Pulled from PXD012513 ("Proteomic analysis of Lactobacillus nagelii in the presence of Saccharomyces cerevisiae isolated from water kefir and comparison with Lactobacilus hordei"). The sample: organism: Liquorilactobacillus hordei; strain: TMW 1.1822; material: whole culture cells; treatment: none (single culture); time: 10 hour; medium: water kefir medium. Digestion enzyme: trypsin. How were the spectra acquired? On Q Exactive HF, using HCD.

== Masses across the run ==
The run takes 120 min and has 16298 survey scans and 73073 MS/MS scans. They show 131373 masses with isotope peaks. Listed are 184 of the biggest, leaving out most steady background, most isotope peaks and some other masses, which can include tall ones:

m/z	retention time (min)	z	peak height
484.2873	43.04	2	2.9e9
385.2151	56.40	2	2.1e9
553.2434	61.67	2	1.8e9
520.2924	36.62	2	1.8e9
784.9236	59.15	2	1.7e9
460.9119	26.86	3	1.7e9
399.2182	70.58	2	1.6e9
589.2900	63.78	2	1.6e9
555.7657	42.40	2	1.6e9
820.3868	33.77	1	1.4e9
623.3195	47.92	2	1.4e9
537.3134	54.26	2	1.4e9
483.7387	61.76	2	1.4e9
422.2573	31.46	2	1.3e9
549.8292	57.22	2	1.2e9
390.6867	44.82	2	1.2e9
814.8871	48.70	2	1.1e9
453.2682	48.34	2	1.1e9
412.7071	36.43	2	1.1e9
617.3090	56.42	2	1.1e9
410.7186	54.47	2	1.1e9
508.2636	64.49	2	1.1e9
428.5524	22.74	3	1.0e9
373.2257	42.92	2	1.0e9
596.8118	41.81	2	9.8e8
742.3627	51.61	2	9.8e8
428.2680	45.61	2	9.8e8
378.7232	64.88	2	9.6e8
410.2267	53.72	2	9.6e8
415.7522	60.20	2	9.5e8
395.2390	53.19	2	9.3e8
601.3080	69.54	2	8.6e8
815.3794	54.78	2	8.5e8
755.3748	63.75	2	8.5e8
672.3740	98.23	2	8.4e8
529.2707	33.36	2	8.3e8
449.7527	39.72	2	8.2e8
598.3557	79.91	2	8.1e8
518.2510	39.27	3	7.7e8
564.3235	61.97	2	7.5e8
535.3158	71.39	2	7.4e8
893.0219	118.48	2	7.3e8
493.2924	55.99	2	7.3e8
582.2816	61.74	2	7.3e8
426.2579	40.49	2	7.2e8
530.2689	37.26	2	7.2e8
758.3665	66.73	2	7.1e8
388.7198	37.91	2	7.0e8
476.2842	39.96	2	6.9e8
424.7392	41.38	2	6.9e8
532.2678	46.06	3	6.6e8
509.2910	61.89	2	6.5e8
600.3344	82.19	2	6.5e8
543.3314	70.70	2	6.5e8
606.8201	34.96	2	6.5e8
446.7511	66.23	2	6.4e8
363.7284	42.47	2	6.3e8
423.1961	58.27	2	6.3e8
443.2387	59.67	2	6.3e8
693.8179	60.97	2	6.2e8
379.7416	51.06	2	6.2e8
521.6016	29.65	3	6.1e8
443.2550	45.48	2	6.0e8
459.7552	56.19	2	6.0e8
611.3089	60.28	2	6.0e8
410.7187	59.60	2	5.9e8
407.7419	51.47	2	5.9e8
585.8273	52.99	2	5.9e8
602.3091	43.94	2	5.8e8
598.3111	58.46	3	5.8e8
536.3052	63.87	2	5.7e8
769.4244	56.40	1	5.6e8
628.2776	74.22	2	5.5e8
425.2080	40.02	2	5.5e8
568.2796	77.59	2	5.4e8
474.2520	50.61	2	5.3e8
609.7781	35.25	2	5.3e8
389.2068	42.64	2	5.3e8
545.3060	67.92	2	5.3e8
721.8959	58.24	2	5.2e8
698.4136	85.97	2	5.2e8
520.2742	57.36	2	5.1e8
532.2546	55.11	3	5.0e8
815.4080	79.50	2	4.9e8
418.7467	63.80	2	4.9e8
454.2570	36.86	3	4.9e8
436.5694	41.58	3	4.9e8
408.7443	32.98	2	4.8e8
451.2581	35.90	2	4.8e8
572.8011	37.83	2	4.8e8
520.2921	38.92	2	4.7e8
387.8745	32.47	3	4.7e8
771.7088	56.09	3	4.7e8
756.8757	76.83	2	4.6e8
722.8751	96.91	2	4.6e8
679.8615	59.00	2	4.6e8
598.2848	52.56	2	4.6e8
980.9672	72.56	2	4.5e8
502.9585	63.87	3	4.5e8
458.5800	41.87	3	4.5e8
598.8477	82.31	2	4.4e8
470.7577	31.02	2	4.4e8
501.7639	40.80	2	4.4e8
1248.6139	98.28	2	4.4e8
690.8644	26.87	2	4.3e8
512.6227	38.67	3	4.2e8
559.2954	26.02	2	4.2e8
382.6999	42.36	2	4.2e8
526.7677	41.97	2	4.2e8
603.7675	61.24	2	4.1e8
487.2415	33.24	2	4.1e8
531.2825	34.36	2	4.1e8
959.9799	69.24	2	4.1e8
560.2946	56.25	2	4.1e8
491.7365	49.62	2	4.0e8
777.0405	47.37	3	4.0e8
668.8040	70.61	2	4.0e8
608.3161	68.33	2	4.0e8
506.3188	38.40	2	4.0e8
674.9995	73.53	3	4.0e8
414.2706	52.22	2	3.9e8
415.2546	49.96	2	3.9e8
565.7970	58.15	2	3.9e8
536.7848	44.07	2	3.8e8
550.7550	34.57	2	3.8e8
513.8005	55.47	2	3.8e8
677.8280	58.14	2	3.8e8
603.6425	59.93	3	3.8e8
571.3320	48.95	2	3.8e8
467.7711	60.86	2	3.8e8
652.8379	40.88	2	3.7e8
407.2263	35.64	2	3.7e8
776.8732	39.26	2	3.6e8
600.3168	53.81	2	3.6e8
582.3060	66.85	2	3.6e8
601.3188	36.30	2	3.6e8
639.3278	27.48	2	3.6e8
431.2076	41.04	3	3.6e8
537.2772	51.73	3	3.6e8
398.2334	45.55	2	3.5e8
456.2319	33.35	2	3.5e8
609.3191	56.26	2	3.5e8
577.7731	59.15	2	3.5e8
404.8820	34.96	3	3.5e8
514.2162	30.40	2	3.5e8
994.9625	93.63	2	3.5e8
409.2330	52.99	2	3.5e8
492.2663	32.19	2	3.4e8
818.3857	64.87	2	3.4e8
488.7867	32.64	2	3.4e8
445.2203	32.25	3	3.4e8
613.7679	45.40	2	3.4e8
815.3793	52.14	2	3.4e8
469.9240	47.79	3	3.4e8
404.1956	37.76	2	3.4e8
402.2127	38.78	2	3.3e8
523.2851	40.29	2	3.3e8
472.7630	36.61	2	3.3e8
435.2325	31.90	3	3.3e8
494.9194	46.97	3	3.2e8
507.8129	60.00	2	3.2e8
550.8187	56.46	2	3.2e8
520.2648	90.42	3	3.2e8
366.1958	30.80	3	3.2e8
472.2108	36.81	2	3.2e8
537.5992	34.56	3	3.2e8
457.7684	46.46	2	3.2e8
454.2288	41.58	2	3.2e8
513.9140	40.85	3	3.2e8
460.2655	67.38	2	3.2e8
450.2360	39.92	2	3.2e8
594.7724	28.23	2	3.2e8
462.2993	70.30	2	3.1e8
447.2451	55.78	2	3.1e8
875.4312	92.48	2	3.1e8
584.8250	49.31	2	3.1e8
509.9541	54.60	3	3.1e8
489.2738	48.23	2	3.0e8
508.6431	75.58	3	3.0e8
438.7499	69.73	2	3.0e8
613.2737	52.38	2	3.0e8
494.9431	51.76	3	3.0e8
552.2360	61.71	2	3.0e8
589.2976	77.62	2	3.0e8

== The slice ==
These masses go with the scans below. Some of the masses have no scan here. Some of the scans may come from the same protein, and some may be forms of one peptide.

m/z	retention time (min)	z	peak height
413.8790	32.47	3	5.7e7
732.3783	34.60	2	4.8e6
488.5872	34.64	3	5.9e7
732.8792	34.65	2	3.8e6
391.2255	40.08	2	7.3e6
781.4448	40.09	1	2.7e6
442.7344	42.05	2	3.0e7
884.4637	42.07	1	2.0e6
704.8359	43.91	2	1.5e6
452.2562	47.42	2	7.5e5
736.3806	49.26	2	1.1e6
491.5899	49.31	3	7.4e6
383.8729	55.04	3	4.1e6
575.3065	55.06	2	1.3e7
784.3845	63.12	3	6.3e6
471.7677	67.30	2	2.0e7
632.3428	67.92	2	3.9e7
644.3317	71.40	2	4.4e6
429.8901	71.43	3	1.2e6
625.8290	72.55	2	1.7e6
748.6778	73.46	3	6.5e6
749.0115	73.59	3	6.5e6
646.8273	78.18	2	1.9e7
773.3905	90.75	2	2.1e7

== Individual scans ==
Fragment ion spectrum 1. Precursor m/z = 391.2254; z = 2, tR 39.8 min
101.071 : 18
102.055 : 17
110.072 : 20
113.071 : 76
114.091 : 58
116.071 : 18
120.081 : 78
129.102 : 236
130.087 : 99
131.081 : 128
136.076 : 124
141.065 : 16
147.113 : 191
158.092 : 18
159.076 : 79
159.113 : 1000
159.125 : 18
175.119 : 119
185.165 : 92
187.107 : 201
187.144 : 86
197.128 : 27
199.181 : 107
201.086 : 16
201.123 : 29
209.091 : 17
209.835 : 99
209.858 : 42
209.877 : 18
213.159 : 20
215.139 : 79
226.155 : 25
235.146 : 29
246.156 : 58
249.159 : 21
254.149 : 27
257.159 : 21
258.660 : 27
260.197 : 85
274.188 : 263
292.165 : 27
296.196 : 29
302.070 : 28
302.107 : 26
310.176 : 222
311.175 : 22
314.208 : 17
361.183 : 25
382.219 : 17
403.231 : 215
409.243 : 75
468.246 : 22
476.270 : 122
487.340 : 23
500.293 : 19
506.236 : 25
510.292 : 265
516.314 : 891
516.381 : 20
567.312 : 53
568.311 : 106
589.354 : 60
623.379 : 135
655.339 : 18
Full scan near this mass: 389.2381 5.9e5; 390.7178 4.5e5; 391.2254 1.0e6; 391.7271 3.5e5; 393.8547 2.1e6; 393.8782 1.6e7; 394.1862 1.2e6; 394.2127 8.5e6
Identified fragments: [(129.102, "y1-18"), (130.087, "y1-17"), (131.081, "a2"), (136.076, "imm. Y"), (141.065, "b2-18"), (147.113, "y1"), (159.076, "b2"), (254.149, "b3-18"), (292.165, "y2-18"), (296.196, "int. ITV-18"), (310.176, "y2"), (314.208, "int. ITV"), (382.219, "precursor-18(2+)"), (409.243, "y3"), (510.292, "y4"), (623.379, "y5")]
Peptide call: GTITVYK, firm

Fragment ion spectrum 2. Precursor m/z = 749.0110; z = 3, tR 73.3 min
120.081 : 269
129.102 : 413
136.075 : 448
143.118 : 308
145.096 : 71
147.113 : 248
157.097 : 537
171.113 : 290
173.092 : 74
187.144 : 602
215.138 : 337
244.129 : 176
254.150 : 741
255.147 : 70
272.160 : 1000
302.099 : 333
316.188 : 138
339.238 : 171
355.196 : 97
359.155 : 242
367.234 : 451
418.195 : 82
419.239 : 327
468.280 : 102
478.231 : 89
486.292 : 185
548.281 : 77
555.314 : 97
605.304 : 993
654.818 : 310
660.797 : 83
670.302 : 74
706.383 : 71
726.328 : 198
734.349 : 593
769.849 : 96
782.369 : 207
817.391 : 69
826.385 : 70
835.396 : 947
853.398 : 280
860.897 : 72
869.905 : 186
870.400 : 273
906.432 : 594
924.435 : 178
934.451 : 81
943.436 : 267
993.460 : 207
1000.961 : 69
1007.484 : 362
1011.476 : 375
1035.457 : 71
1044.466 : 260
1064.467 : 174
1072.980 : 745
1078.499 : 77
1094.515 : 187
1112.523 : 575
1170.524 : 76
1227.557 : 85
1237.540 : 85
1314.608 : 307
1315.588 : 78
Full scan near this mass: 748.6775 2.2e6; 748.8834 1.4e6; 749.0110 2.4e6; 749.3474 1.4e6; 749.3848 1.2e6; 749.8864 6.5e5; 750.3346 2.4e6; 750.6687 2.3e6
Identified fragments: [(120.081, "imm. F"), (129.102, "a2"), (136.075, "imm. Y"), (145.096, "int. TA-28"), (157.097, "b2"), (173.092, "int. TA"), (244.129, "b3"), (255.147, "y2-17"), (359.155, "b4"), (418.195, "y7(2+)"), (419.239, "y3"), (548.281, "y4"), (605.304, "y5"), (660.797, "b13-18(2+)"), (726.328, "y13(2+)"), (734.349, "y6"), (769.849, "y14(2+)"), (817.391, "y7-18"), (826.385, "y15(2+)"), (835.396, "y7"), (860.897, "y16-18(2+)"), (869.905, "y16(2+)"), (870.400, "y16(2+) M+1"), (906.432, "y8"), (943.436, "y17(2+)"), (1000.961, "y18(2+)"), (1007.484, "y9"), (1035.457, "b20(2+)"), (1044.466, "y19(2+)"), (1064.467, "y20-17(2+)"), (1072.980, "y20(2+)"), (1170.524, "y10"), (1227.557, "y11"), (1237.540, "b12"), (1314.608, "y12")]
Peptide call: VGSDFSLSHSGYTATEGEFPR at M+1, firm

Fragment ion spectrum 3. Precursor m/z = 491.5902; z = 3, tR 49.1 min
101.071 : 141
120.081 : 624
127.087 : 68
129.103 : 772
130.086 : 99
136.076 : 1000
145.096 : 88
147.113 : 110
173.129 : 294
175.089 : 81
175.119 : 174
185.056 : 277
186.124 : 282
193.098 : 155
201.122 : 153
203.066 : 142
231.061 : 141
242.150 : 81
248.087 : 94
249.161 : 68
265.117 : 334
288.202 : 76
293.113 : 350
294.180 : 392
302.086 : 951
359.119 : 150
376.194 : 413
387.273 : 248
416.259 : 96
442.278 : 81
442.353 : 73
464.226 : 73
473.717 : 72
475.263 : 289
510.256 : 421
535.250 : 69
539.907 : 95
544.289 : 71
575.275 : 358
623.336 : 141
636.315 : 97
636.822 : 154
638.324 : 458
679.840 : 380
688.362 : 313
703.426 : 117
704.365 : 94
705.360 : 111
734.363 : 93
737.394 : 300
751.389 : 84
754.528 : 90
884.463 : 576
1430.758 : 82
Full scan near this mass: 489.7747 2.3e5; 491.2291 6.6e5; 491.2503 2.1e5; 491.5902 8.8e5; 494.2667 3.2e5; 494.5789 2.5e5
Identified fragments: [(120.081, "imm. F"), (136.076, "imm. Y"), (173.129, "a2"), (175.119, "y1"), (201.122, "b2"), (376.194, "y3"), (475.263, "y4"), (636.315, "y11(2+)"), (636.822, "y11(2+) M+1"), (638.324, "y5"), (679.840, "y12(2+)"), (737.394, "y6"), (884.463, "y7")]
Peptide call: ISSDGKFVYVSNR at M+1, firm

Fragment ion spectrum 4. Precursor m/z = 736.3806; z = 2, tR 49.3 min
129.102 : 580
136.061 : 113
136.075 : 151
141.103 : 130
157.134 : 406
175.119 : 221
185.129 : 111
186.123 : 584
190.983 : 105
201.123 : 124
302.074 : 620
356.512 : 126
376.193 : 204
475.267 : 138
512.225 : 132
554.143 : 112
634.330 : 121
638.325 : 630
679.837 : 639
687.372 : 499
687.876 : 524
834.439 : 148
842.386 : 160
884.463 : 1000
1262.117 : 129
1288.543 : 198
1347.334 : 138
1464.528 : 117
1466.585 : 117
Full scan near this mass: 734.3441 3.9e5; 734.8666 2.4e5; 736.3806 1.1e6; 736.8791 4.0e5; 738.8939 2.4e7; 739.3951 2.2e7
Identified fragments: [(136.075, "imm. Y"), (175.119, "y1"), (201.123, "b2"), (376.193, "y3"), (475.267, "y4"), (638.325, "y5"), (679.837, "y12(2+)"), (834.439, "b8"), (884.463, "y7")]
Peptide call: ISSDGKFVYVSNR, firm

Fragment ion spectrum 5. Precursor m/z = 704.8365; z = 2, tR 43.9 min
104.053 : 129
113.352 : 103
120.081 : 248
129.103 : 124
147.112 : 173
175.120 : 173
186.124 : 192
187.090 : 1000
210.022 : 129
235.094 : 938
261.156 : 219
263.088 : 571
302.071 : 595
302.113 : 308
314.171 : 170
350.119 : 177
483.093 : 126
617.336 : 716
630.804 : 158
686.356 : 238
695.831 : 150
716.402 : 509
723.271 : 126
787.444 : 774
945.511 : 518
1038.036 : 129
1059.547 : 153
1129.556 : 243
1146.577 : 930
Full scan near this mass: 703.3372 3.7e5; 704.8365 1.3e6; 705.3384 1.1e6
Identified fragments: [(104.053, "imm. M"), (175.120, "y1"), (235.094, "a2"), (263.088, "b2"), (350.119, "b3"), (617.336, "y5"), (630.804, "y12-17(2+)"), (695.831, "precursor-18(2+)"), (716.402, "y6"), (787.444, "y7"), (945.511, "y9"), (1059.547, "y10"), (1129.556, "y11-17"), (1146.577, "y11")]
Peptide call: MMSNGTAVNNTIR, firm

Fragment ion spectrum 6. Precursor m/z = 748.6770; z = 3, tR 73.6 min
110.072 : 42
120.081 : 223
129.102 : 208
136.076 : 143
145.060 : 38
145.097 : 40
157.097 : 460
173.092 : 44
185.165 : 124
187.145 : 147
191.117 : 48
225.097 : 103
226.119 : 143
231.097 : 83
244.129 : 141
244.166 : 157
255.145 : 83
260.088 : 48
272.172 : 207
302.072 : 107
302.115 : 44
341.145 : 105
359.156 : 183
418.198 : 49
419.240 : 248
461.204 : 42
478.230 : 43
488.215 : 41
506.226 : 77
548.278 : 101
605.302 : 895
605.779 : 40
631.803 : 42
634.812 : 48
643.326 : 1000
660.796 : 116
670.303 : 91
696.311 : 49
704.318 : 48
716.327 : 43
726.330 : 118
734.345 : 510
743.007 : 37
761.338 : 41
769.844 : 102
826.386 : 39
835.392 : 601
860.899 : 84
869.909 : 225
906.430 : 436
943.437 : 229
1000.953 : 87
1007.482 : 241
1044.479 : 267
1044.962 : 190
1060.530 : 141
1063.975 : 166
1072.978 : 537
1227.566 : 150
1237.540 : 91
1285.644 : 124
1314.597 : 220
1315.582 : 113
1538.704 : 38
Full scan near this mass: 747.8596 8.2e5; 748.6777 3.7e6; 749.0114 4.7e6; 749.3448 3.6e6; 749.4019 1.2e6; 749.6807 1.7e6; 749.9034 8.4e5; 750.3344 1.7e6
Identified fragments: [(110.072, "imm. H"), (120.081, "imm. F"), (129.102, "a2"), (136.076, "imm. Y"), (145.060, "int. GS"), (145.097, "int. TA-28"), (157.097, "b2"), (173.092, "int. TA"), (225.097, "int. SH"), (226.119, "b3-18"), (231.097, "int. TE"), (244.129, "b3"), (255.145, "y2-17"), (260.088, "int. GSD"), (272.172, "y2"), (341.145, "b4-18"), (359.156, "b4"), (418.198, "y7(2+)"), (419.240, "y3"), (478.230, "a5"), (488.215, "b5-18"), (506.226, "b5"), (548.278, "y4"), (605.302, "y5"), (605.779, "y11-17(2+)"), (660.796, "b13-18(2+)"), (696.311, "b14-18(2+)"), (716.327, "y6-18"), (726.330, "y13(2+)"), (734.345, "y6"), (743.007, "precursor-17(3+)"), (761.338, "y14-17(2+)"), (769.844, "y14(2+)"), (826.386, "y15(2+)"), (835.392, "y7"), (860.899, "y16-18(2+)"), (869.909, "y16(2+)"), (906.430, "y8"), (943.437, "y17(2+)"), (1000.953, "y18(2+)"), (1007.482, "y9"), (1044.479, "y19(2+)"), (1063.975, "y20-18(2+)"), (1072.978, "y20(2+)"), (1227.566, "y11"), (1237.540, "b12"), (1314.597, "y12"), (1538.704, "y14")]
Peptide call: VGSDFSLSHSGYTATEGEFPR, firm

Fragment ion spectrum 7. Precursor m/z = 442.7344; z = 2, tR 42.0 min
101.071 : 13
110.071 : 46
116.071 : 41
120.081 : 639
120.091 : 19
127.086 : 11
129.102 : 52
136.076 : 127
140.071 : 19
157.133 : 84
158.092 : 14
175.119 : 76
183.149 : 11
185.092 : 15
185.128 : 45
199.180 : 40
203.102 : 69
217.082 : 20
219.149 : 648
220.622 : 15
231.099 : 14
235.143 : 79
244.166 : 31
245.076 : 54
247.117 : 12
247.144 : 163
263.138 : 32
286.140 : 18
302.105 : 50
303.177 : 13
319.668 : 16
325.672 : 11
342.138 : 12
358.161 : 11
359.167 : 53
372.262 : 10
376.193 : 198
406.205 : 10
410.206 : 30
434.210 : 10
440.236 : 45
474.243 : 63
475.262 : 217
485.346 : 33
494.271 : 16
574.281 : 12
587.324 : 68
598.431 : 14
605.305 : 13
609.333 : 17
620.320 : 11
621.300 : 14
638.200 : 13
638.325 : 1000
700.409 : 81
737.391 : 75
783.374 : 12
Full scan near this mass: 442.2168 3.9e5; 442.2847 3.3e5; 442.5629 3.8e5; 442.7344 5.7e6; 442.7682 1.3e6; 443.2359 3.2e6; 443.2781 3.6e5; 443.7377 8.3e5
Against scan 4, the neutral mass is about 587.29 Da lighter. Shared peaks include scan 4's y1, y3, y4 and y5. Moved by the same mass: scan 4's b8 to 247.144 (b2 here).
Identified fragments: [(120.081, "imm. F"), (136.076, "imm. Y"), (158.092, "y1-17"), (175.119, "y1"), (219.149, "a2"), (235.143, "int. VY-28"), (247.144, "b2"), (263.138, "int. VY"), (319.668, "y5(2+)"), (359.167, "y3-17"), (376.193, "y3"), (410.206, "b3"), (475.262, "y4"), (620.320, "y5-18"), (621.300, "y5-17"), (638.325, "y5"), (737.391, "y6")]
Peptide call: FVYVSNR, firm

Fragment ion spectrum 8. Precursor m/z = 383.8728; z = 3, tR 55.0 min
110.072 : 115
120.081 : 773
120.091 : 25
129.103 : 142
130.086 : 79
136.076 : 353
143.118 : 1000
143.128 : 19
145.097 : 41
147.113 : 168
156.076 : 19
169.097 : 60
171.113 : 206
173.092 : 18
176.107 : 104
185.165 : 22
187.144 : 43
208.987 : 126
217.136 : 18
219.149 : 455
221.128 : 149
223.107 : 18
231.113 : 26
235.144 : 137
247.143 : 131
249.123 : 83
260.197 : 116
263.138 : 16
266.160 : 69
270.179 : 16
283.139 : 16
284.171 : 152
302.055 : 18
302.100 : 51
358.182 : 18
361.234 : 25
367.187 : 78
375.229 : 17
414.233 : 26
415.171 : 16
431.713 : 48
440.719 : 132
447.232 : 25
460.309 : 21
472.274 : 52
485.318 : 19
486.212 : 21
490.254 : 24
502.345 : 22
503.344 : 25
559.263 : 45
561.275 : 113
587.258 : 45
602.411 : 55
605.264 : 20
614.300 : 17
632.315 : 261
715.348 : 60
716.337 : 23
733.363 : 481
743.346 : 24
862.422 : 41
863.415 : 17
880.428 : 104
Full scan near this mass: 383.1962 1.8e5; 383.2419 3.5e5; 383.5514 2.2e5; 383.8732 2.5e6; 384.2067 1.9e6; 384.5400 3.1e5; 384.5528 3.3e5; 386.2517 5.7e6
Identified fragments: [(110.072, "imm. H"), (120.081, "imm. F"), (129.103, "y1-18"), (130.086, "y1-17"), (136.076, "imm. Y"), (143.118, "a2"), (145.097, "int. TA-28"), (147.113, "y1"), (171.113, "b2"), (173.092, "int. TA"), (219.149, "int. VF-28"), (221.128, "int. FT-28"), (231.113, "int. FT-18"), (247.143, "int. VF"), (249.123, "int. FT"), (266.160, "y2-18"), (270.179, "b3"), (284.171, "y2"), (358.182, "y6-18(2+)"), (367.187, "y6(2+)"), (415.171, "int. NYH"), (431.713, "y7-18(2+)"), (440.719, "y7(2+)"), (447.232, "y3"), (486.212, "int. ANYH"), (490.254, "y8(2+)"), (561.275, "y4"), (632.315, "y5"), (715.348, "y6-18"), (716.337, "y6-17"), (733.363, "y6"), (862.422, "y7-18"), (863.415, "y7-17"), (880.428, "y7")]
Peptide call: GLVFTANYHK, firm

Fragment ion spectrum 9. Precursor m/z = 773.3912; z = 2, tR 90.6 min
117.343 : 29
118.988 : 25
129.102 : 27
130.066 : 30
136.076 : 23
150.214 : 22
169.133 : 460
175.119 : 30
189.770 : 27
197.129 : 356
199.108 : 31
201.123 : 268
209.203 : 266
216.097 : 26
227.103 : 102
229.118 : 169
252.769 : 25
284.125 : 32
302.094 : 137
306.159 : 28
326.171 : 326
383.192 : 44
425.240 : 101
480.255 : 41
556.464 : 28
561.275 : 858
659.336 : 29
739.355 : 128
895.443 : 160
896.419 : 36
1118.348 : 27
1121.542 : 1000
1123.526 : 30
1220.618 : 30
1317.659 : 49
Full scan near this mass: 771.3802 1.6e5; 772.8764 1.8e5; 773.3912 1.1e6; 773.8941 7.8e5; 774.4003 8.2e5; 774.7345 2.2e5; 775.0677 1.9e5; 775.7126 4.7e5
Identified fragments: [(169.133, "int. PV-28"), (175.119, "y1"), (197.129, "int. PV"), (199.108, "int. PE-28"), (201.123, "a2"), (227.103, "int. PE"), (229.118, "b2"), (284.125, "int. PEG"), (326.171, "b3"), (383.192, "int. VPEG"), (425.240, "b4"), (480.255, "y4"), (561.275, "y10(2+)"), (659.336, "y12(2+)"), (739.355, "y6"), (895.443, "y8"), (1121.542, "y10"), (1220.618, "y11"), (1317.659, "y12")]
Peptide call: DIPVPEGVC(cam)VSFAR, firm

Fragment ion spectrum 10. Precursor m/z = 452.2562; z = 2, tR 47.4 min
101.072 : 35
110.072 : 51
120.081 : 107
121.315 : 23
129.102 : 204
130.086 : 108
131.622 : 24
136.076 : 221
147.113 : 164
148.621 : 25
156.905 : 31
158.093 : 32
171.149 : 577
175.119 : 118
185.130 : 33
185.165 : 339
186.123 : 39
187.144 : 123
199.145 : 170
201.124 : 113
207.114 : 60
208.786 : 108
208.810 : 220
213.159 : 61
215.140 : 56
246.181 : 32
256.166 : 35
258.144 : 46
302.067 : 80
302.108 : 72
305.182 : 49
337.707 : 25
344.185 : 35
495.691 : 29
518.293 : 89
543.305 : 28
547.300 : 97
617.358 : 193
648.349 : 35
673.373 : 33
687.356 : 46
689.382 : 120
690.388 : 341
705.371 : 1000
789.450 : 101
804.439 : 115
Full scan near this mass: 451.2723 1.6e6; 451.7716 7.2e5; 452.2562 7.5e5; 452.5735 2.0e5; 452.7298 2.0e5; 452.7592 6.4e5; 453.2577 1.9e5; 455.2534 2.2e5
Identified fragments: [(158.093, "y1-17"), (171.149, "a2"), (175.119, "y1"), (185.130, "int. IA"), (199.145, "b2"), (256.166, "b3"), (258.144, "int. VGT"), (344.185, "y7-18(2+)"), (547.300, "y5"), (648.349, "y6"), (687.356, "y7-18"), (705.371, "y7"), (804.439, "y8")]
Peptide call: VVGTGMIAR, firm

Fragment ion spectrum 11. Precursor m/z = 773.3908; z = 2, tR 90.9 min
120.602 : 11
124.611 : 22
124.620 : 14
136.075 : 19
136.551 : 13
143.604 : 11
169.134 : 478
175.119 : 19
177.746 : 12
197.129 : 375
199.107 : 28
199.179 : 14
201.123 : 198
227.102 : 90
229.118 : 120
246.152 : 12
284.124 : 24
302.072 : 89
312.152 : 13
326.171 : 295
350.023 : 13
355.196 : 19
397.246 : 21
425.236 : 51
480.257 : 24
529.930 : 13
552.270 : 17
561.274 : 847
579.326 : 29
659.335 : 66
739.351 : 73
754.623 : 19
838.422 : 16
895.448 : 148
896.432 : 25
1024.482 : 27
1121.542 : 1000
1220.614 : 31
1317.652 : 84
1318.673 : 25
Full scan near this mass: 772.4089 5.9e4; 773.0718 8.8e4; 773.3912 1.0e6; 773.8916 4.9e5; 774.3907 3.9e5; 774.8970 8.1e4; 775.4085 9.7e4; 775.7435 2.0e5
Same precursor as scan 9 and at about the same time. Shared peaks include scan 9's y4, y6, y8, y10, y10(2+), y11, y12 and y12(2+).
Identified fragments: [(169.134, "int. PV-28"), (175.119, "y1"), (197.129, "int. PV"), (199.107, "int. PE-28"), (201.123, "a2"), (227.102, "int. PE"), (229.118, "b2"), (284.124, "int. PEG"), (326.171, "b3"), (397.246, "a4"), (425.236, "b4"), (480.257, "y4"), (552.270, "y10-18(2+)"), (561.274, "y10(2+)"), (579.326, "y5"), (659.335, "y12(2+)"), (739.351, "y6"), (838.422, "y7"), (895.448, "y8"), (1024.482, "y9"), (1121.542, "y10"), (1220.614, "y11"), (1317.652, "y12")]
Peptide call: DIPVPEGVC(cam)VSFAR, firm

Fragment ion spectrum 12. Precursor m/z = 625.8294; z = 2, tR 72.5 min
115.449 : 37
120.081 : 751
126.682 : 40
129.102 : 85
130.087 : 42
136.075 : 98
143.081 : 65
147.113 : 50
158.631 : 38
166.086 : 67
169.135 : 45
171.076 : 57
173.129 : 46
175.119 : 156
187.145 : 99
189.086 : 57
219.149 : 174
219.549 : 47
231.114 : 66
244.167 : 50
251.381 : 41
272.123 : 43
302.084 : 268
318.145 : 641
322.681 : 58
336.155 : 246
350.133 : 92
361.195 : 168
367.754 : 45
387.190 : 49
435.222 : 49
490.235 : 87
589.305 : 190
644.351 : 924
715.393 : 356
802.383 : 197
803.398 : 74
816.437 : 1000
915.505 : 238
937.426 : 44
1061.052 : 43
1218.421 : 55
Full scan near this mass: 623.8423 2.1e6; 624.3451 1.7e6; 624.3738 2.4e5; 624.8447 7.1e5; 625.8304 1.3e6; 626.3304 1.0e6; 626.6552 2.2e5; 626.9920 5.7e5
Identified fragments: [(120.081, "imm. F"), (171.076, "b2-18"), (175.119, "y1"), (189.086, "b2"), (318.145, "b3-18"), (322.681, "y6(2+)"), (336.155, "b3"), (435.222, "b4"), (589.305, "b6-18"), (644.351, "y6"), (715.393, "y7"), (816.437, "y8"), (915.505, "y9")]
Peptide call: STFVTAPGFAPR, firm

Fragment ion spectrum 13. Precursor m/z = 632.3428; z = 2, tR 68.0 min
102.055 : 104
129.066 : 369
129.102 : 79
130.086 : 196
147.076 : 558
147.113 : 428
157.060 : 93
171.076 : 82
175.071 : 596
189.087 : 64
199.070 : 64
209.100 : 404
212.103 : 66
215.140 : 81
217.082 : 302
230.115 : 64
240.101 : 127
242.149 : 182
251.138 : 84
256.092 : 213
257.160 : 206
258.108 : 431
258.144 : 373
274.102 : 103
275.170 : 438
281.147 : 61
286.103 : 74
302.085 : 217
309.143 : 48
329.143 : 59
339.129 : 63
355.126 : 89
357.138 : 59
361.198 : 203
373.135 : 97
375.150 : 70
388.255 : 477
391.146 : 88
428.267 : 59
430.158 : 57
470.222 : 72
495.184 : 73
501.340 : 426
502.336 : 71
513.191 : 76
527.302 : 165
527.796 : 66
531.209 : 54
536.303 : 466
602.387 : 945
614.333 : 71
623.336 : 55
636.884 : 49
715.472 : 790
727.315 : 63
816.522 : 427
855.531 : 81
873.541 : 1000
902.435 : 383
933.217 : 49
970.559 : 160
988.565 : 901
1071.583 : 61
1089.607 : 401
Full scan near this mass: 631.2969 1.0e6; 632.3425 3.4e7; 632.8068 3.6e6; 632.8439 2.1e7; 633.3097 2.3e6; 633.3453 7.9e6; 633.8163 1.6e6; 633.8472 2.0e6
Identified fragments: [(129.102, "y1-18"), (130.086, "y1-17"), (147.076, "a2"), (147.113, "y1"), (157.060, "b2-18"), (171.076, "int. ST-18"), (175.071, "b2"), (189.087, "int. ST"), (199.070, "int. TD-18"), (215.140, "int. TL"), (217.082, "int. TD"), (242.149, "int. LQ"), (256.092, "int. TDG-18"), (257.160, "y2-18"), (258.108, "b3-18"), (258.144, "y2-17"), (274.102, "int. TDG"), (275.170, "y2"), (373.135, "b4-18"), (375.150, "int. TDGT"), (388.255, "y3"), (391.146, "b4"), (428.267, "y8-18(2+)"), (430.158, "b5-18"), (501.340, "y4"), (531.209, "b6-18"), (536.303, "y10-18(2+)"), (602.387, "y5"), (623.336, "precursor-18(2+)"), (715.472, "y6"), (816.522, "y7"), (855.531, "y8-18"), (873.541, "y8"), (970.559, "y9-18"), (988.565, "y9"), (1089.607, "y10")]
Peptide call: SSTDGTLTLLQK, firm

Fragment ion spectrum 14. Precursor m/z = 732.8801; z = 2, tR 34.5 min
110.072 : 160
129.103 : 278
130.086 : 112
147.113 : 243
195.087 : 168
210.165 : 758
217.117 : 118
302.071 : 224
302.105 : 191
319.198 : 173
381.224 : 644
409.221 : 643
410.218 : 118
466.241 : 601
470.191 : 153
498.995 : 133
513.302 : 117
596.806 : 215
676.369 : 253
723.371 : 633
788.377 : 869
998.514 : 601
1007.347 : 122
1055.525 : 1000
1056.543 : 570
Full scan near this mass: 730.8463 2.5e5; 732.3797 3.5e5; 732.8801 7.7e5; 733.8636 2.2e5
Identified fragments: [(110.072, "imm. H"), (129.103, "y1-18"), (130.086, "y1-17"), (147.113, "y1"), (195.087, "int. GH"), (319.198, "y3"), (381.224, "a4"), (409.221, "b4"), (466.241, "b5"), (470.191, "int. PEQD"), (596.806, "y11(2+)"), (676.369, "b7"), (723.371, "precursor-18(2+)"), (788.377, "y7"), (998.514, "y9"), (1055.525, "y10")]
Peptide call: LTGHGPLPEQDTAK at M+1, good

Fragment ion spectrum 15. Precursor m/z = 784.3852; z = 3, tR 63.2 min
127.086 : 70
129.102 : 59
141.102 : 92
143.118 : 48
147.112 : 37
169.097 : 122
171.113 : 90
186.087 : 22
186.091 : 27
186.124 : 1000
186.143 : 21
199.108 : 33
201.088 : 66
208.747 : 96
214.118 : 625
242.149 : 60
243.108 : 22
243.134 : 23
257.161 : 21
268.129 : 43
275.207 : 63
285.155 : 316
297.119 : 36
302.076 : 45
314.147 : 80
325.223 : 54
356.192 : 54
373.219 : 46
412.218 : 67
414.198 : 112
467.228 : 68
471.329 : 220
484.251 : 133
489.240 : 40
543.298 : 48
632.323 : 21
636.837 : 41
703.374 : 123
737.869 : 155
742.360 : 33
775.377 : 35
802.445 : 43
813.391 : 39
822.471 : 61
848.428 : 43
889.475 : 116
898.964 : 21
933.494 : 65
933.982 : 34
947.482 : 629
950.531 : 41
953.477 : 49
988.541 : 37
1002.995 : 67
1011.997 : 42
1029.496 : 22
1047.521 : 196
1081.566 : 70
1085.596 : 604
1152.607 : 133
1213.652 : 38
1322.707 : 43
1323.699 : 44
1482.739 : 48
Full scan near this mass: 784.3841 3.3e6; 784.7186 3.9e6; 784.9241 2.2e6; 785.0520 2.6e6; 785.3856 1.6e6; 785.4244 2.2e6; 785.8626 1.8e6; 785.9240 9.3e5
Identified fragments: nothing assigned
Peptide call: unassigned

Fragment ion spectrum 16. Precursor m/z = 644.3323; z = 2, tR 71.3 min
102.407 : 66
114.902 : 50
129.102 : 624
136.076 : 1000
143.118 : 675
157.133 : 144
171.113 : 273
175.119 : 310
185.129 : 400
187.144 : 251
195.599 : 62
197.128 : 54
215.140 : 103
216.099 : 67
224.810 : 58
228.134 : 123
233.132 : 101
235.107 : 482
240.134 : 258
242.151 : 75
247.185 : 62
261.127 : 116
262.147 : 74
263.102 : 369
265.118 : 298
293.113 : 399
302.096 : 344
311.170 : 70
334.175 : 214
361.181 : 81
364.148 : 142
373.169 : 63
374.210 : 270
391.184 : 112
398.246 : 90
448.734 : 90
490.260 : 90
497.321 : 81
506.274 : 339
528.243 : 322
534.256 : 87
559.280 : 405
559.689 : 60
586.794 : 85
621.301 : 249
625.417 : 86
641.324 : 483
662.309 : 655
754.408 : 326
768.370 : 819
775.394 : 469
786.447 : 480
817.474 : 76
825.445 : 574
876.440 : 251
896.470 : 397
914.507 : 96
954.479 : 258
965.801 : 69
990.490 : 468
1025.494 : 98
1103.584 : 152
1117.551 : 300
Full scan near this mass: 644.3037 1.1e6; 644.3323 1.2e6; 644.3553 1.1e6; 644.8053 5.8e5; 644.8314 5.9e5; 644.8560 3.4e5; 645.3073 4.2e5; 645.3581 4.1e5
Identified fragments: [(129.102, "y1-18"), (136.076, "imm. Y"), (143.118, "a2"), (171.113, "b2"), (334.175, "b3"), (364.148, "int. YEA"), (373.169, "y3-18"), (391.184, "y3"), (528.243, "y4"), (534.256, "b5"), (559.280, "y9(2+)"), (641.324, "y5"), (754.408, "y6"), (825.445, "y7"), (954.479, "y8"), (1117.551, "y9")]
Peptide call: GIYEAILHEDK, firm
Further peaks fit a co-eluting peptide: LAINTLGDVESR [z=2] - y1 175.119, b2 185.129, y4 490.260, y6 662.309, y7 775.394, y8 876.440, y9 990.490

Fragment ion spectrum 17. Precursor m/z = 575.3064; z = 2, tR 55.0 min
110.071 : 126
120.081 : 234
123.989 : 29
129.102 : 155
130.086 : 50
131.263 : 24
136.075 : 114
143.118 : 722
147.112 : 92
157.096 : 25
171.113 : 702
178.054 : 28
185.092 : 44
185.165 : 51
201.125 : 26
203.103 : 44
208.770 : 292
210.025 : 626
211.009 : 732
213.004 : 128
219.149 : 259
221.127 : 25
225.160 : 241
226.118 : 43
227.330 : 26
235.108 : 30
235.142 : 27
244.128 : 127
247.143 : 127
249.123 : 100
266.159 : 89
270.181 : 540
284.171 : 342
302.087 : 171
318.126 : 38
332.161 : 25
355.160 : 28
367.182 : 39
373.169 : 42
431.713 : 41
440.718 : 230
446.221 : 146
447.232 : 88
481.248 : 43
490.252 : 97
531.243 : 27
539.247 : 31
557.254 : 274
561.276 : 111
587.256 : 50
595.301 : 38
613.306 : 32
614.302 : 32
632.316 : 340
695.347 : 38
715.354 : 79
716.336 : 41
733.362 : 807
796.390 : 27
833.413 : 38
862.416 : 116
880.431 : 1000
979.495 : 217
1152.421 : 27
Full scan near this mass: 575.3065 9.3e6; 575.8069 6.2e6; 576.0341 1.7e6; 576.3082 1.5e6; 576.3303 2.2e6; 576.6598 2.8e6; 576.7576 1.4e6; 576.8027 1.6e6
The same neutral mass as scan 8, in a different charge state and at about the same time. Recurring here: scan 8's y3, y4, y5, y6, y6(2+), y7, y7(2+) and y8(2+).
Identified fragments: [(110.071, "imm. H"), (120.081, "imm. F"), (129.102, "y1-18"), (130.086, "y1-17"), (136.075, "imm. Y"), (143.118, "a2"), (147.112, "y1"), (171.113, "b2"), (219.149, "int. VF-28"), (221.127, "int. FT-28"), (247.143, "int. VF"), (249.123, "int. FT"), (266.159, "y2-18"), (270.181, "b3"), (284.171, "y2"), (367.182, "y6(2+)"), (431.713, "y7-18(2+)"), (440.718, "y7(2+)"), (447.232, "y3"), (481.248, "y8-18(2+)"), (490.252, "y8(2+)"), (561.276, "y4"), (632.316, "y5"), (715.354, "y6-18"), (716.336, "y6-17"), (733.362, "y6"), (862.416, "y7-18"), (880.431, "y7"), (979.495, "y8")]
Peptide call: GLVFTANYHK, firm

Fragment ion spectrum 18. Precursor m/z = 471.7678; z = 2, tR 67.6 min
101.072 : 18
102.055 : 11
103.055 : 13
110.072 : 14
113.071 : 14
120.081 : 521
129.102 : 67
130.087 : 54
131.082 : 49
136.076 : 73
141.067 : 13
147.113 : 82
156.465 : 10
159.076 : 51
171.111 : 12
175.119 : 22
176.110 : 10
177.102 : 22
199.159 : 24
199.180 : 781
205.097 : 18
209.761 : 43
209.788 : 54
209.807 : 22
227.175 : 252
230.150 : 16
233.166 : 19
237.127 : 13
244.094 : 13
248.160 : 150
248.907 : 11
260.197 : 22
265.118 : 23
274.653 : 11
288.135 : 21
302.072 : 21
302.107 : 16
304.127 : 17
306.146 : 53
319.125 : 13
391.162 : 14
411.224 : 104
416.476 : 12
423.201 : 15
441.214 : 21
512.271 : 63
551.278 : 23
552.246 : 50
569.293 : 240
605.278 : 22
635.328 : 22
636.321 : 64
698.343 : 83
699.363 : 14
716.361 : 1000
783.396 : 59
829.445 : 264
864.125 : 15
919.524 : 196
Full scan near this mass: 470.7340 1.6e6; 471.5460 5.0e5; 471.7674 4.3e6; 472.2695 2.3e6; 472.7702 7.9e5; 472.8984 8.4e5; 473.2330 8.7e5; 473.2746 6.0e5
Identified fragments: [(120.081, "imm. F"), (129.102, "y1-18"), (130.087, "y1-17"), (131.082, "int. GT-28"), (136.076, "imm. Y"), (141.067, "int. GT-18"), (147.113, "y1"), (159.076, "int. GT"), (177.102, "int. FG-28"), (199.180, "a2"), (205.097, "int. FG"), (227.175, "b2"), (230.150, "y2-18"), (248.160, "y2"), (265.118, "int. TY"), (288.135, "int. FGT-18"), (306.146, "int. FGT"), (411.224, "y3"), (512.271, "y4"), (551.278, "y5-18"), (569.293, "y5"), (716.361, "y6"), (829.445, "y7")]
Peptide call: ILFGTYTK, firm

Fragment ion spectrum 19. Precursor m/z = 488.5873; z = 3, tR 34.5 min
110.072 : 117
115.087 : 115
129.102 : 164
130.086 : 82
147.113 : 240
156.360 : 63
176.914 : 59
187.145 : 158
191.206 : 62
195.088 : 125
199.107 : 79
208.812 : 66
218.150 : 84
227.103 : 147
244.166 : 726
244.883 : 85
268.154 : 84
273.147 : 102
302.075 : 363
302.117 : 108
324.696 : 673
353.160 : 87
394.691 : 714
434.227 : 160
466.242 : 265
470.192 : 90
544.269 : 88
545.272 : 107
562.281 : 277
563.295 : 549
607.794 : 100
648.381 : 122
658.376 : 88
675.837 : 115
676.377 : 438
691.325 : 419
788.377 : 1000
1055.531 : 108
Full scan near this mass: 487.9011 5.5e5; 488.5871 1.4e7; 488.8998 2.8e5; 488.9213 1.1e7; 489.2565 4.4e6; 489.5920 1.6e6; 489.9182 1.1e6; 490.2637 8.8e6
Identified fragments: [(110.072, "imm. H"), (129.102, "y1-18"), (130.086, "y1-17"), (147.113, "y1"), (187.145, "a2"), (195.088, "int. GH"), (199.107, "int. PE-28"), (218.150, "y2"), (227.103, "int. PE"), (244.166, "a3"), (273.147, "b6-18(2+)"), (394.691, "y7(2+)"), (434.227, "y4"), (466.242, "b5"), (544.269, "y5-18"), (562.281, "y5"), (563.295, "b6"), (648.381, "a7"), (658.376, "b7-18"), (675.837, "y13(2+)"), (676.377, "b7"), (691.325, "y6"), (788.377, "y7"), (1055.531, "y10")]
Peptide call: LTGHGPLPEQDTAK, firm

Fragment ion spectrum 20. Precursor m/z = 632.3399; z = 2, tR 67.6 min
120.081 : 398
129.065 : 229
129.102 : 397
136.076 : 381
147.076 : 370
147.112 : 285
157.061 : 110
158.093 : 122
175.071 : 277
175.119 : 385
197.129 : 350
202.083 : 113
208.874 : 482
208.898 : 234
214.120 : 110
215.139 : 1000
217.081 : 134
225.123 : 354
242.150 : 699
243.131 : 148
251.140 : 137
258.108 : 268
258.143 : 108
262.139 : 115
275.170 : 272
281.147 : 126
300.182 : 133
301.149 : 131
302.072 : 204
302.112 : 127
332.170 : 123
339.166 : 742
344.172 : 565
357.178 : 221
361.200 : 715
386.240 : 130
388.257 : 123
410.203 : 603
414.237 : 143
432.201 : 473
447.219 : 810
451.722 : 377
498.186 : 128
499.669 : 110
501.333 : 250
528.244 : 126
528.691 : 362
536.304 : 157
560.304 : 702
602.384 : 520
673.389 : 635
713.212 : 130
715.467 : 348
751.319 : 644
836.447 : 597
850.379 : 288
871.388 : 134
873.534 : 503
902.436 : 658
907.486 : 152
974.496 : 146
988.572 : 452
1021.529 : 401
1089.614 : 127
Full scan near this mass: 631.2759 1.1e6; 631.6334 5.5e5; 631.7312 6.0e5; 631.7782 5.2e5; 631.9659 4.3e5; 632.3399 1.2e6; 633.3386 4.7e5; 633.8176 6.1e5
The same precursor as scan 13 and at about the same time. The peaks in common include that scan's y2, y3, y4, y5, y6, y8, y9 and y10.
Identified fragments: [(129.102, "y1-18"), (147.076, "a2"), (147.112, "y1"), (157.061, "b2-18"), (175.071, "b2"), (258.108, "b3-18"), (258.143, "y2-17"), (275.170, "y2"), (388.257, "y3"), (501.333, "y4"), (536.304, "y10-18(2+)"), (602.384, "y5"), (715.467, "y6"), (873.534, "y8"), (988.572, "y9"), (1089.614, "y10")]
Peptide call: SSTDGTLTLLQK, firm

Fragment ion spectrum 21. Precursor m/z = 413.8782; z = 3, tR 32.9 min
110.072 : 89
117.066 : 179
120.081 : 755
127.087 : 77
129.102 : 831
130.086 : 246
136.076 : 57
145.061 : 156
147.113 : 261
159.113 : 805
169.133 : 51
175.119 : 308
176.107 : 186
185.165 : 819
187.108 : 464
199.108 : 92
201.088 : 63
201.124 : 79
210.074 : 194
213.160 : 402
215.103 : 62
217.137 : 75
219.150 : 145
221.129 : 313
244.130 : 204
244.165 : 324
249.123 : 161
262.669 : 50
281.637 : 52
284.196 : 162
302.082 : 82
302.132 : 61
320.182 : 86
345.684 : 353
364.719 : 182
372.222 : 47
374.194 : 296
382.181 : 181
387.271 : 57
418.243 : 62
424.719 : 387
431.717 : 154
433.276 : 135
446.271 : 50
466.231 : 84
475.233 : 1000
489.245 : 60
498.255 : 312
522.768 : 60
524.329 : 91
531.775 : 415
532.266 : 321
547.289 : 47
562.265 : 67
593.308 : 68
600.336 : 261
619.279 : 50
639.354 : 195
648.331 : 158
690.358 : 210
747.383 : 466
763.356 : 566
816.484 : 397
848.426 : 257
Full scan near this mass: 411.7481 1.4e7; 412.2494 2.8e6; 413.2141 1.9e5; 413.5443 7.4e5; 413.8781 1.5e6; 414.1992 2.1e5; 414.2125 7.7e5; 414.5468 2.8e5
Identified fragments: [(129.102, "y1-18"), (130.086, "y1-17"), (136.076, "imm. Y"), (147.113, "y1"), (372.222, "b3-18"), (382.181, "y7(2+)"), (648.331, "y6"), (763.356, "b7")]
Peptide call: YLISDNGDSKK, fair

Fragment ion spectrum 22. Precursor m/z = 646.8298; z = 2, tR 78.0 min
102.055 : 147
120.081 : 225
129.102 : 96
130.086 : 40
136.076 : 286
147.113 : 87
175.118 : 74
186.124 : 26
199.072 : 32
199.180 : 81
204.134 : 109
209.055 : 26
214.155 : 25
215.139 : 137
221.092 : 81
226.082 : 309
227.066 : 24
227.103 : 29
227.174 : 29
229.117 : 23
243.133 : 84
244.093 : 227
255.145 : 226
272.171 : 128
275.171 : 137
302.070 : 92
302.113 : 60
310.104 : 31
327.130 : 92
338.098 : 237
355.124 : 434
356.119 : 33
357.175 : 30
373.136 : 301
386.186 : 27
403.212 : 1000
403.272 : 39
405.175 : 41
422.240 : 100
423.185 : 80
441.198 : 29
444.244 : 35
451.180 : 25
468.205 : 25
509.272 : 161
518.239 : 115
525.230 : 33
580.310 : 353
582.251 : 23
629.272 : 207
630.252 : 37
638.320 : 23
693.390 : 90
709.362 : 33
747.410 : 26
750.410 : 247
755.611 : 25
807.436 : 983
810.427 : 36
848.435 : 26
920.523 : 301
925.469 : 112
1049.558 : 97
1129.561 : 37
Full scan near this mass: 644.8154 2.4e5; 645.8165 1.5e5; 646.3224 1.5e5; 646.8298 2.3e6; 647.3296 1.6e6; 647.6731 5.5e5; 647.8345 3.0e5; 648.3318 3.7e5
Identified fragments: [(102.055, "a1"), (120.081, "imm. F"), (129.102, "y1-18"), (130.086, "y1-17"), (147.113, "y1"), (186.124, "y2-18"), (204.134, "y2"), (215.139, "int. EL-28"), (226.082, "b2-18"), (227.066, "b2-17"), (243.133, "int. EL"), (244.093, "b2"), (275.171, "y3"), (355.124, "b3-18"), (357.175, "int. NEL"), (373.136, "b3"), (422.240, "y4"), (468.205, "b4-18"), (509.272, "y5"), (525.230, "b5-18"), (580.310, "y6"), (582.251, "b6-18"), (638.320, "precursor-17(2+)"), (693.390, "y7"), (750.410, "y8"), (807.436, "y9"), (920.523, "y10"), (1049.558, "y11")]
Peptide call: ENELGGIASFAGK, firm

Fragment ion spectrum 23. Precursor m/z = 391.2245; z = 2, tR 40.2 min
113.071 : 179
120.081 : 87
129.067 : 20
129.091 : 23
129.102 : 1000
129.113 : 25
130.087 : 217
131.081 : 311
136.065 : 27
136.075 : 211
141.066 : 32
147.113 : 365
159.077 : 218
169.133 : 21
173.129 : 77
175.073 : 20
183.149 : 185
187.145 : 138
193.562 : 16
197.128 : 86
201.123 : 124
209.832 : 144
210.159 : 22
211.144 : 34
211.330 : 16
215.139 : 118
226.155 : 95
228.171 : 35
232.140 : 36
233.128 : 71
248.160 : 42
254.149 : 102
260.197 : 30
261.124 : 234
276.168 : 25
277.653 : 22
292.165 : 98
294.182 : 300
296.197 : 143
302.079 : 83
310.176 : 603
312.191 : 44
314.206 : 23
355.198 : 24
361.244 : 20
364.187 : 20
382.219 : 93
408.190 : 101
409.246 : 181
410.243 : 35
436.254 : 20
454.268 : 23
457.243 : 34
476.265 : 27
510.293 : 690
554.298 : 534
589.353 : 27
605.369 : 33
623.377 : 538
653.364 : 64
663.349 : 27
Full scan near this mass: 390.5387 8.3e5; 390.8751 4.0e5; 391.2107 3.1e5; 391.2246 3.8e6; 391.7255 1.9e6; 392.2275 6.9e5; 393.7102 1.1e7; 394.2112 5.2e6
The same precursor as scan 1 and at about the same time. Shared peaks include scan 1's b2, y1, y2, y3, y4 and y5.
Identified fragments: [(129.102, "y1-18"), (130.087, "y1-17"), (131.081, "a2"), (136.075, "imm. Y"), (141.066, "b2-18"), (147.113, "y1"), (159.077, "b2"), (173.129, "int. TV-28"), (187.145, "int. TI-28"), (197.128, "int. TI-18"), (201.123, "int. TV"), (215.139, "int. TI"), (254.149, "b3-18"), (292.165, "y2-18"), (296.197, "int. ITV-18"), (310.176, "y2"), (312.191, "y5(2+)"), (314.206, "int. ITV"), (355.198, "b4-18"), (364.187, "int. TVY"), (382.219, "precursor-18(2+)"), (409.246, "y3"), (454.268, "b5-18"), (510.293, "y4"), (605.369, "y5-18"), (623.377, "y5")]
Peptide call: GTITVYK, firm

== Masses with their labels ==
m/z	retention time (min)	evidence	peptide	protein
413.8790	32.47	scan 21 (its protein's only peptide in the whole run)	YLISDNGDSKK (uncertain)	PAN3, if the peptide is right (rests on one peptide)
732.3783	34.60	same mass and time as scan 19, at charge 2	LTGHGPLPEQDTAK	6-phosphogluconolactonase (A0A3Q8CCM1)
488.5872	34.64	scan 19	LTGHGPLPEQDTAK	6-phosphogluconolactonase (A0A3Q8CCM1)
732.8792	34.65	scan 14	LTGHGPLPEQDTAK at M+1	6-phosphogluconolactonase (A0A3Q8CCM1)
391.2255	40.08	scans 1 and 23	GTITVYK	6-phosphogluconolactonase (A0A3Q8CCM1)
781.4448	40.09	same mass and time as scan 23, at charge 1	GTITVYK	6-phosphogluconolactonase (A0A3Q8CCM1)
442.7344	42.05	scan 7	FVYVSNR	6-phosphogluconolactonase (A0A3Q8CCM1)
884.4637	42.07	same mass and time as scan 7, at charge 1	FVYVSNR	6-phosphogluconolactonase (A0A3Q8CCM1)
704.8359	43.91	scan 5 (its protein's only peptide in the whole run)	MMSNGTAVNNTIR	MFS transporter (A0A3S6QRV0) (rests on one peptide)
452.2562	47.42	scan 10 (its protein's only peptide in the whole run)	VVGTGMIAR	Sodium:proton antiporter (A0A3Q8C9F0) (rests on one peptide)
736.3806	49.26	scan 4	ISSDGKFVYVSNR	6-phosphogluconolactonase (A0A3Q8CCM1)
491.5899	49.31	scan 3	ISSDGKFVYVSNR at M+1	6-phosphogluconolactonase (A0A3Q8CCM1)
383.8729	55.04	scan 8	GLVFTANYHK	6-phosphogluconolactonase (A0A3Q8CCM1)
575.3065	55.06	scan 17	GLVFTANYHK	6-phosphogluconolactonase (A0A3Q8CCM1)
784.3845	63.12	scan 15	not assigned	-
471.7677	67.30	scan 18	ILFGTYTK	6-phosphogluconolactonase (A0A3Q8CCM1)
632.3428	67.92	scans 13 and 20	SSTDGTLTLLQK	6-phosphogluconolactonase (A0A3Q8CCM1)
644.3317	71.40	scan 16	GIYEAILHEDK	6-phosphogluconolactonase (A0A3Q8CCM1)
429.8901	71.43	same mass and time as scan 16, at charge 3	GIYEAILHEDK	6-phosphogluconolactonase (A0A3Q8CCM1)
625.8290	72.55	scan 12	STFVTAPGFAPR	6-phosphogluconolactonase (A0A3Q8CCM1)
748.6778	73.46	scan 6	VGSDFSLSHSGYTATEGEFPR	6-phosphogluconolactonase (A0A3Q8CCM1)
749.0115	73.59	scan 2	VGSDFSLSHSGYTATEGEFPR at M+1	6-phosphogluconolactonase (A0A3Q8CCM1)
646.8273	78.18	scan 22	ENELGGIASFAGK	6-phosphogluconolactonase (A0A3Q8CCM1)
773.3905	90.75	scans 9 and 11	DIPVPEGVC(cam)VSFAR	6-phosphogluconolactonase (A0A3Q8CCM1)

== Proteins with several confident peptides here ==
- Scans 1, 2, 3, 4, 6, 7, 8, 9, 11, 12, 13, 14, 16, 17, 18, 19, 20, 22 and 23: 12 peptides of 6-phosphogluconolactonase (BSQ49_03305, A0A3Q8CCM1, Liquorilactobacillus hordei). These scans cover residues 5-12, 17-27, 59-71, 97-113, 128-141, 178-189, 247-259, 269-289 and 316-341 of its 343 residues.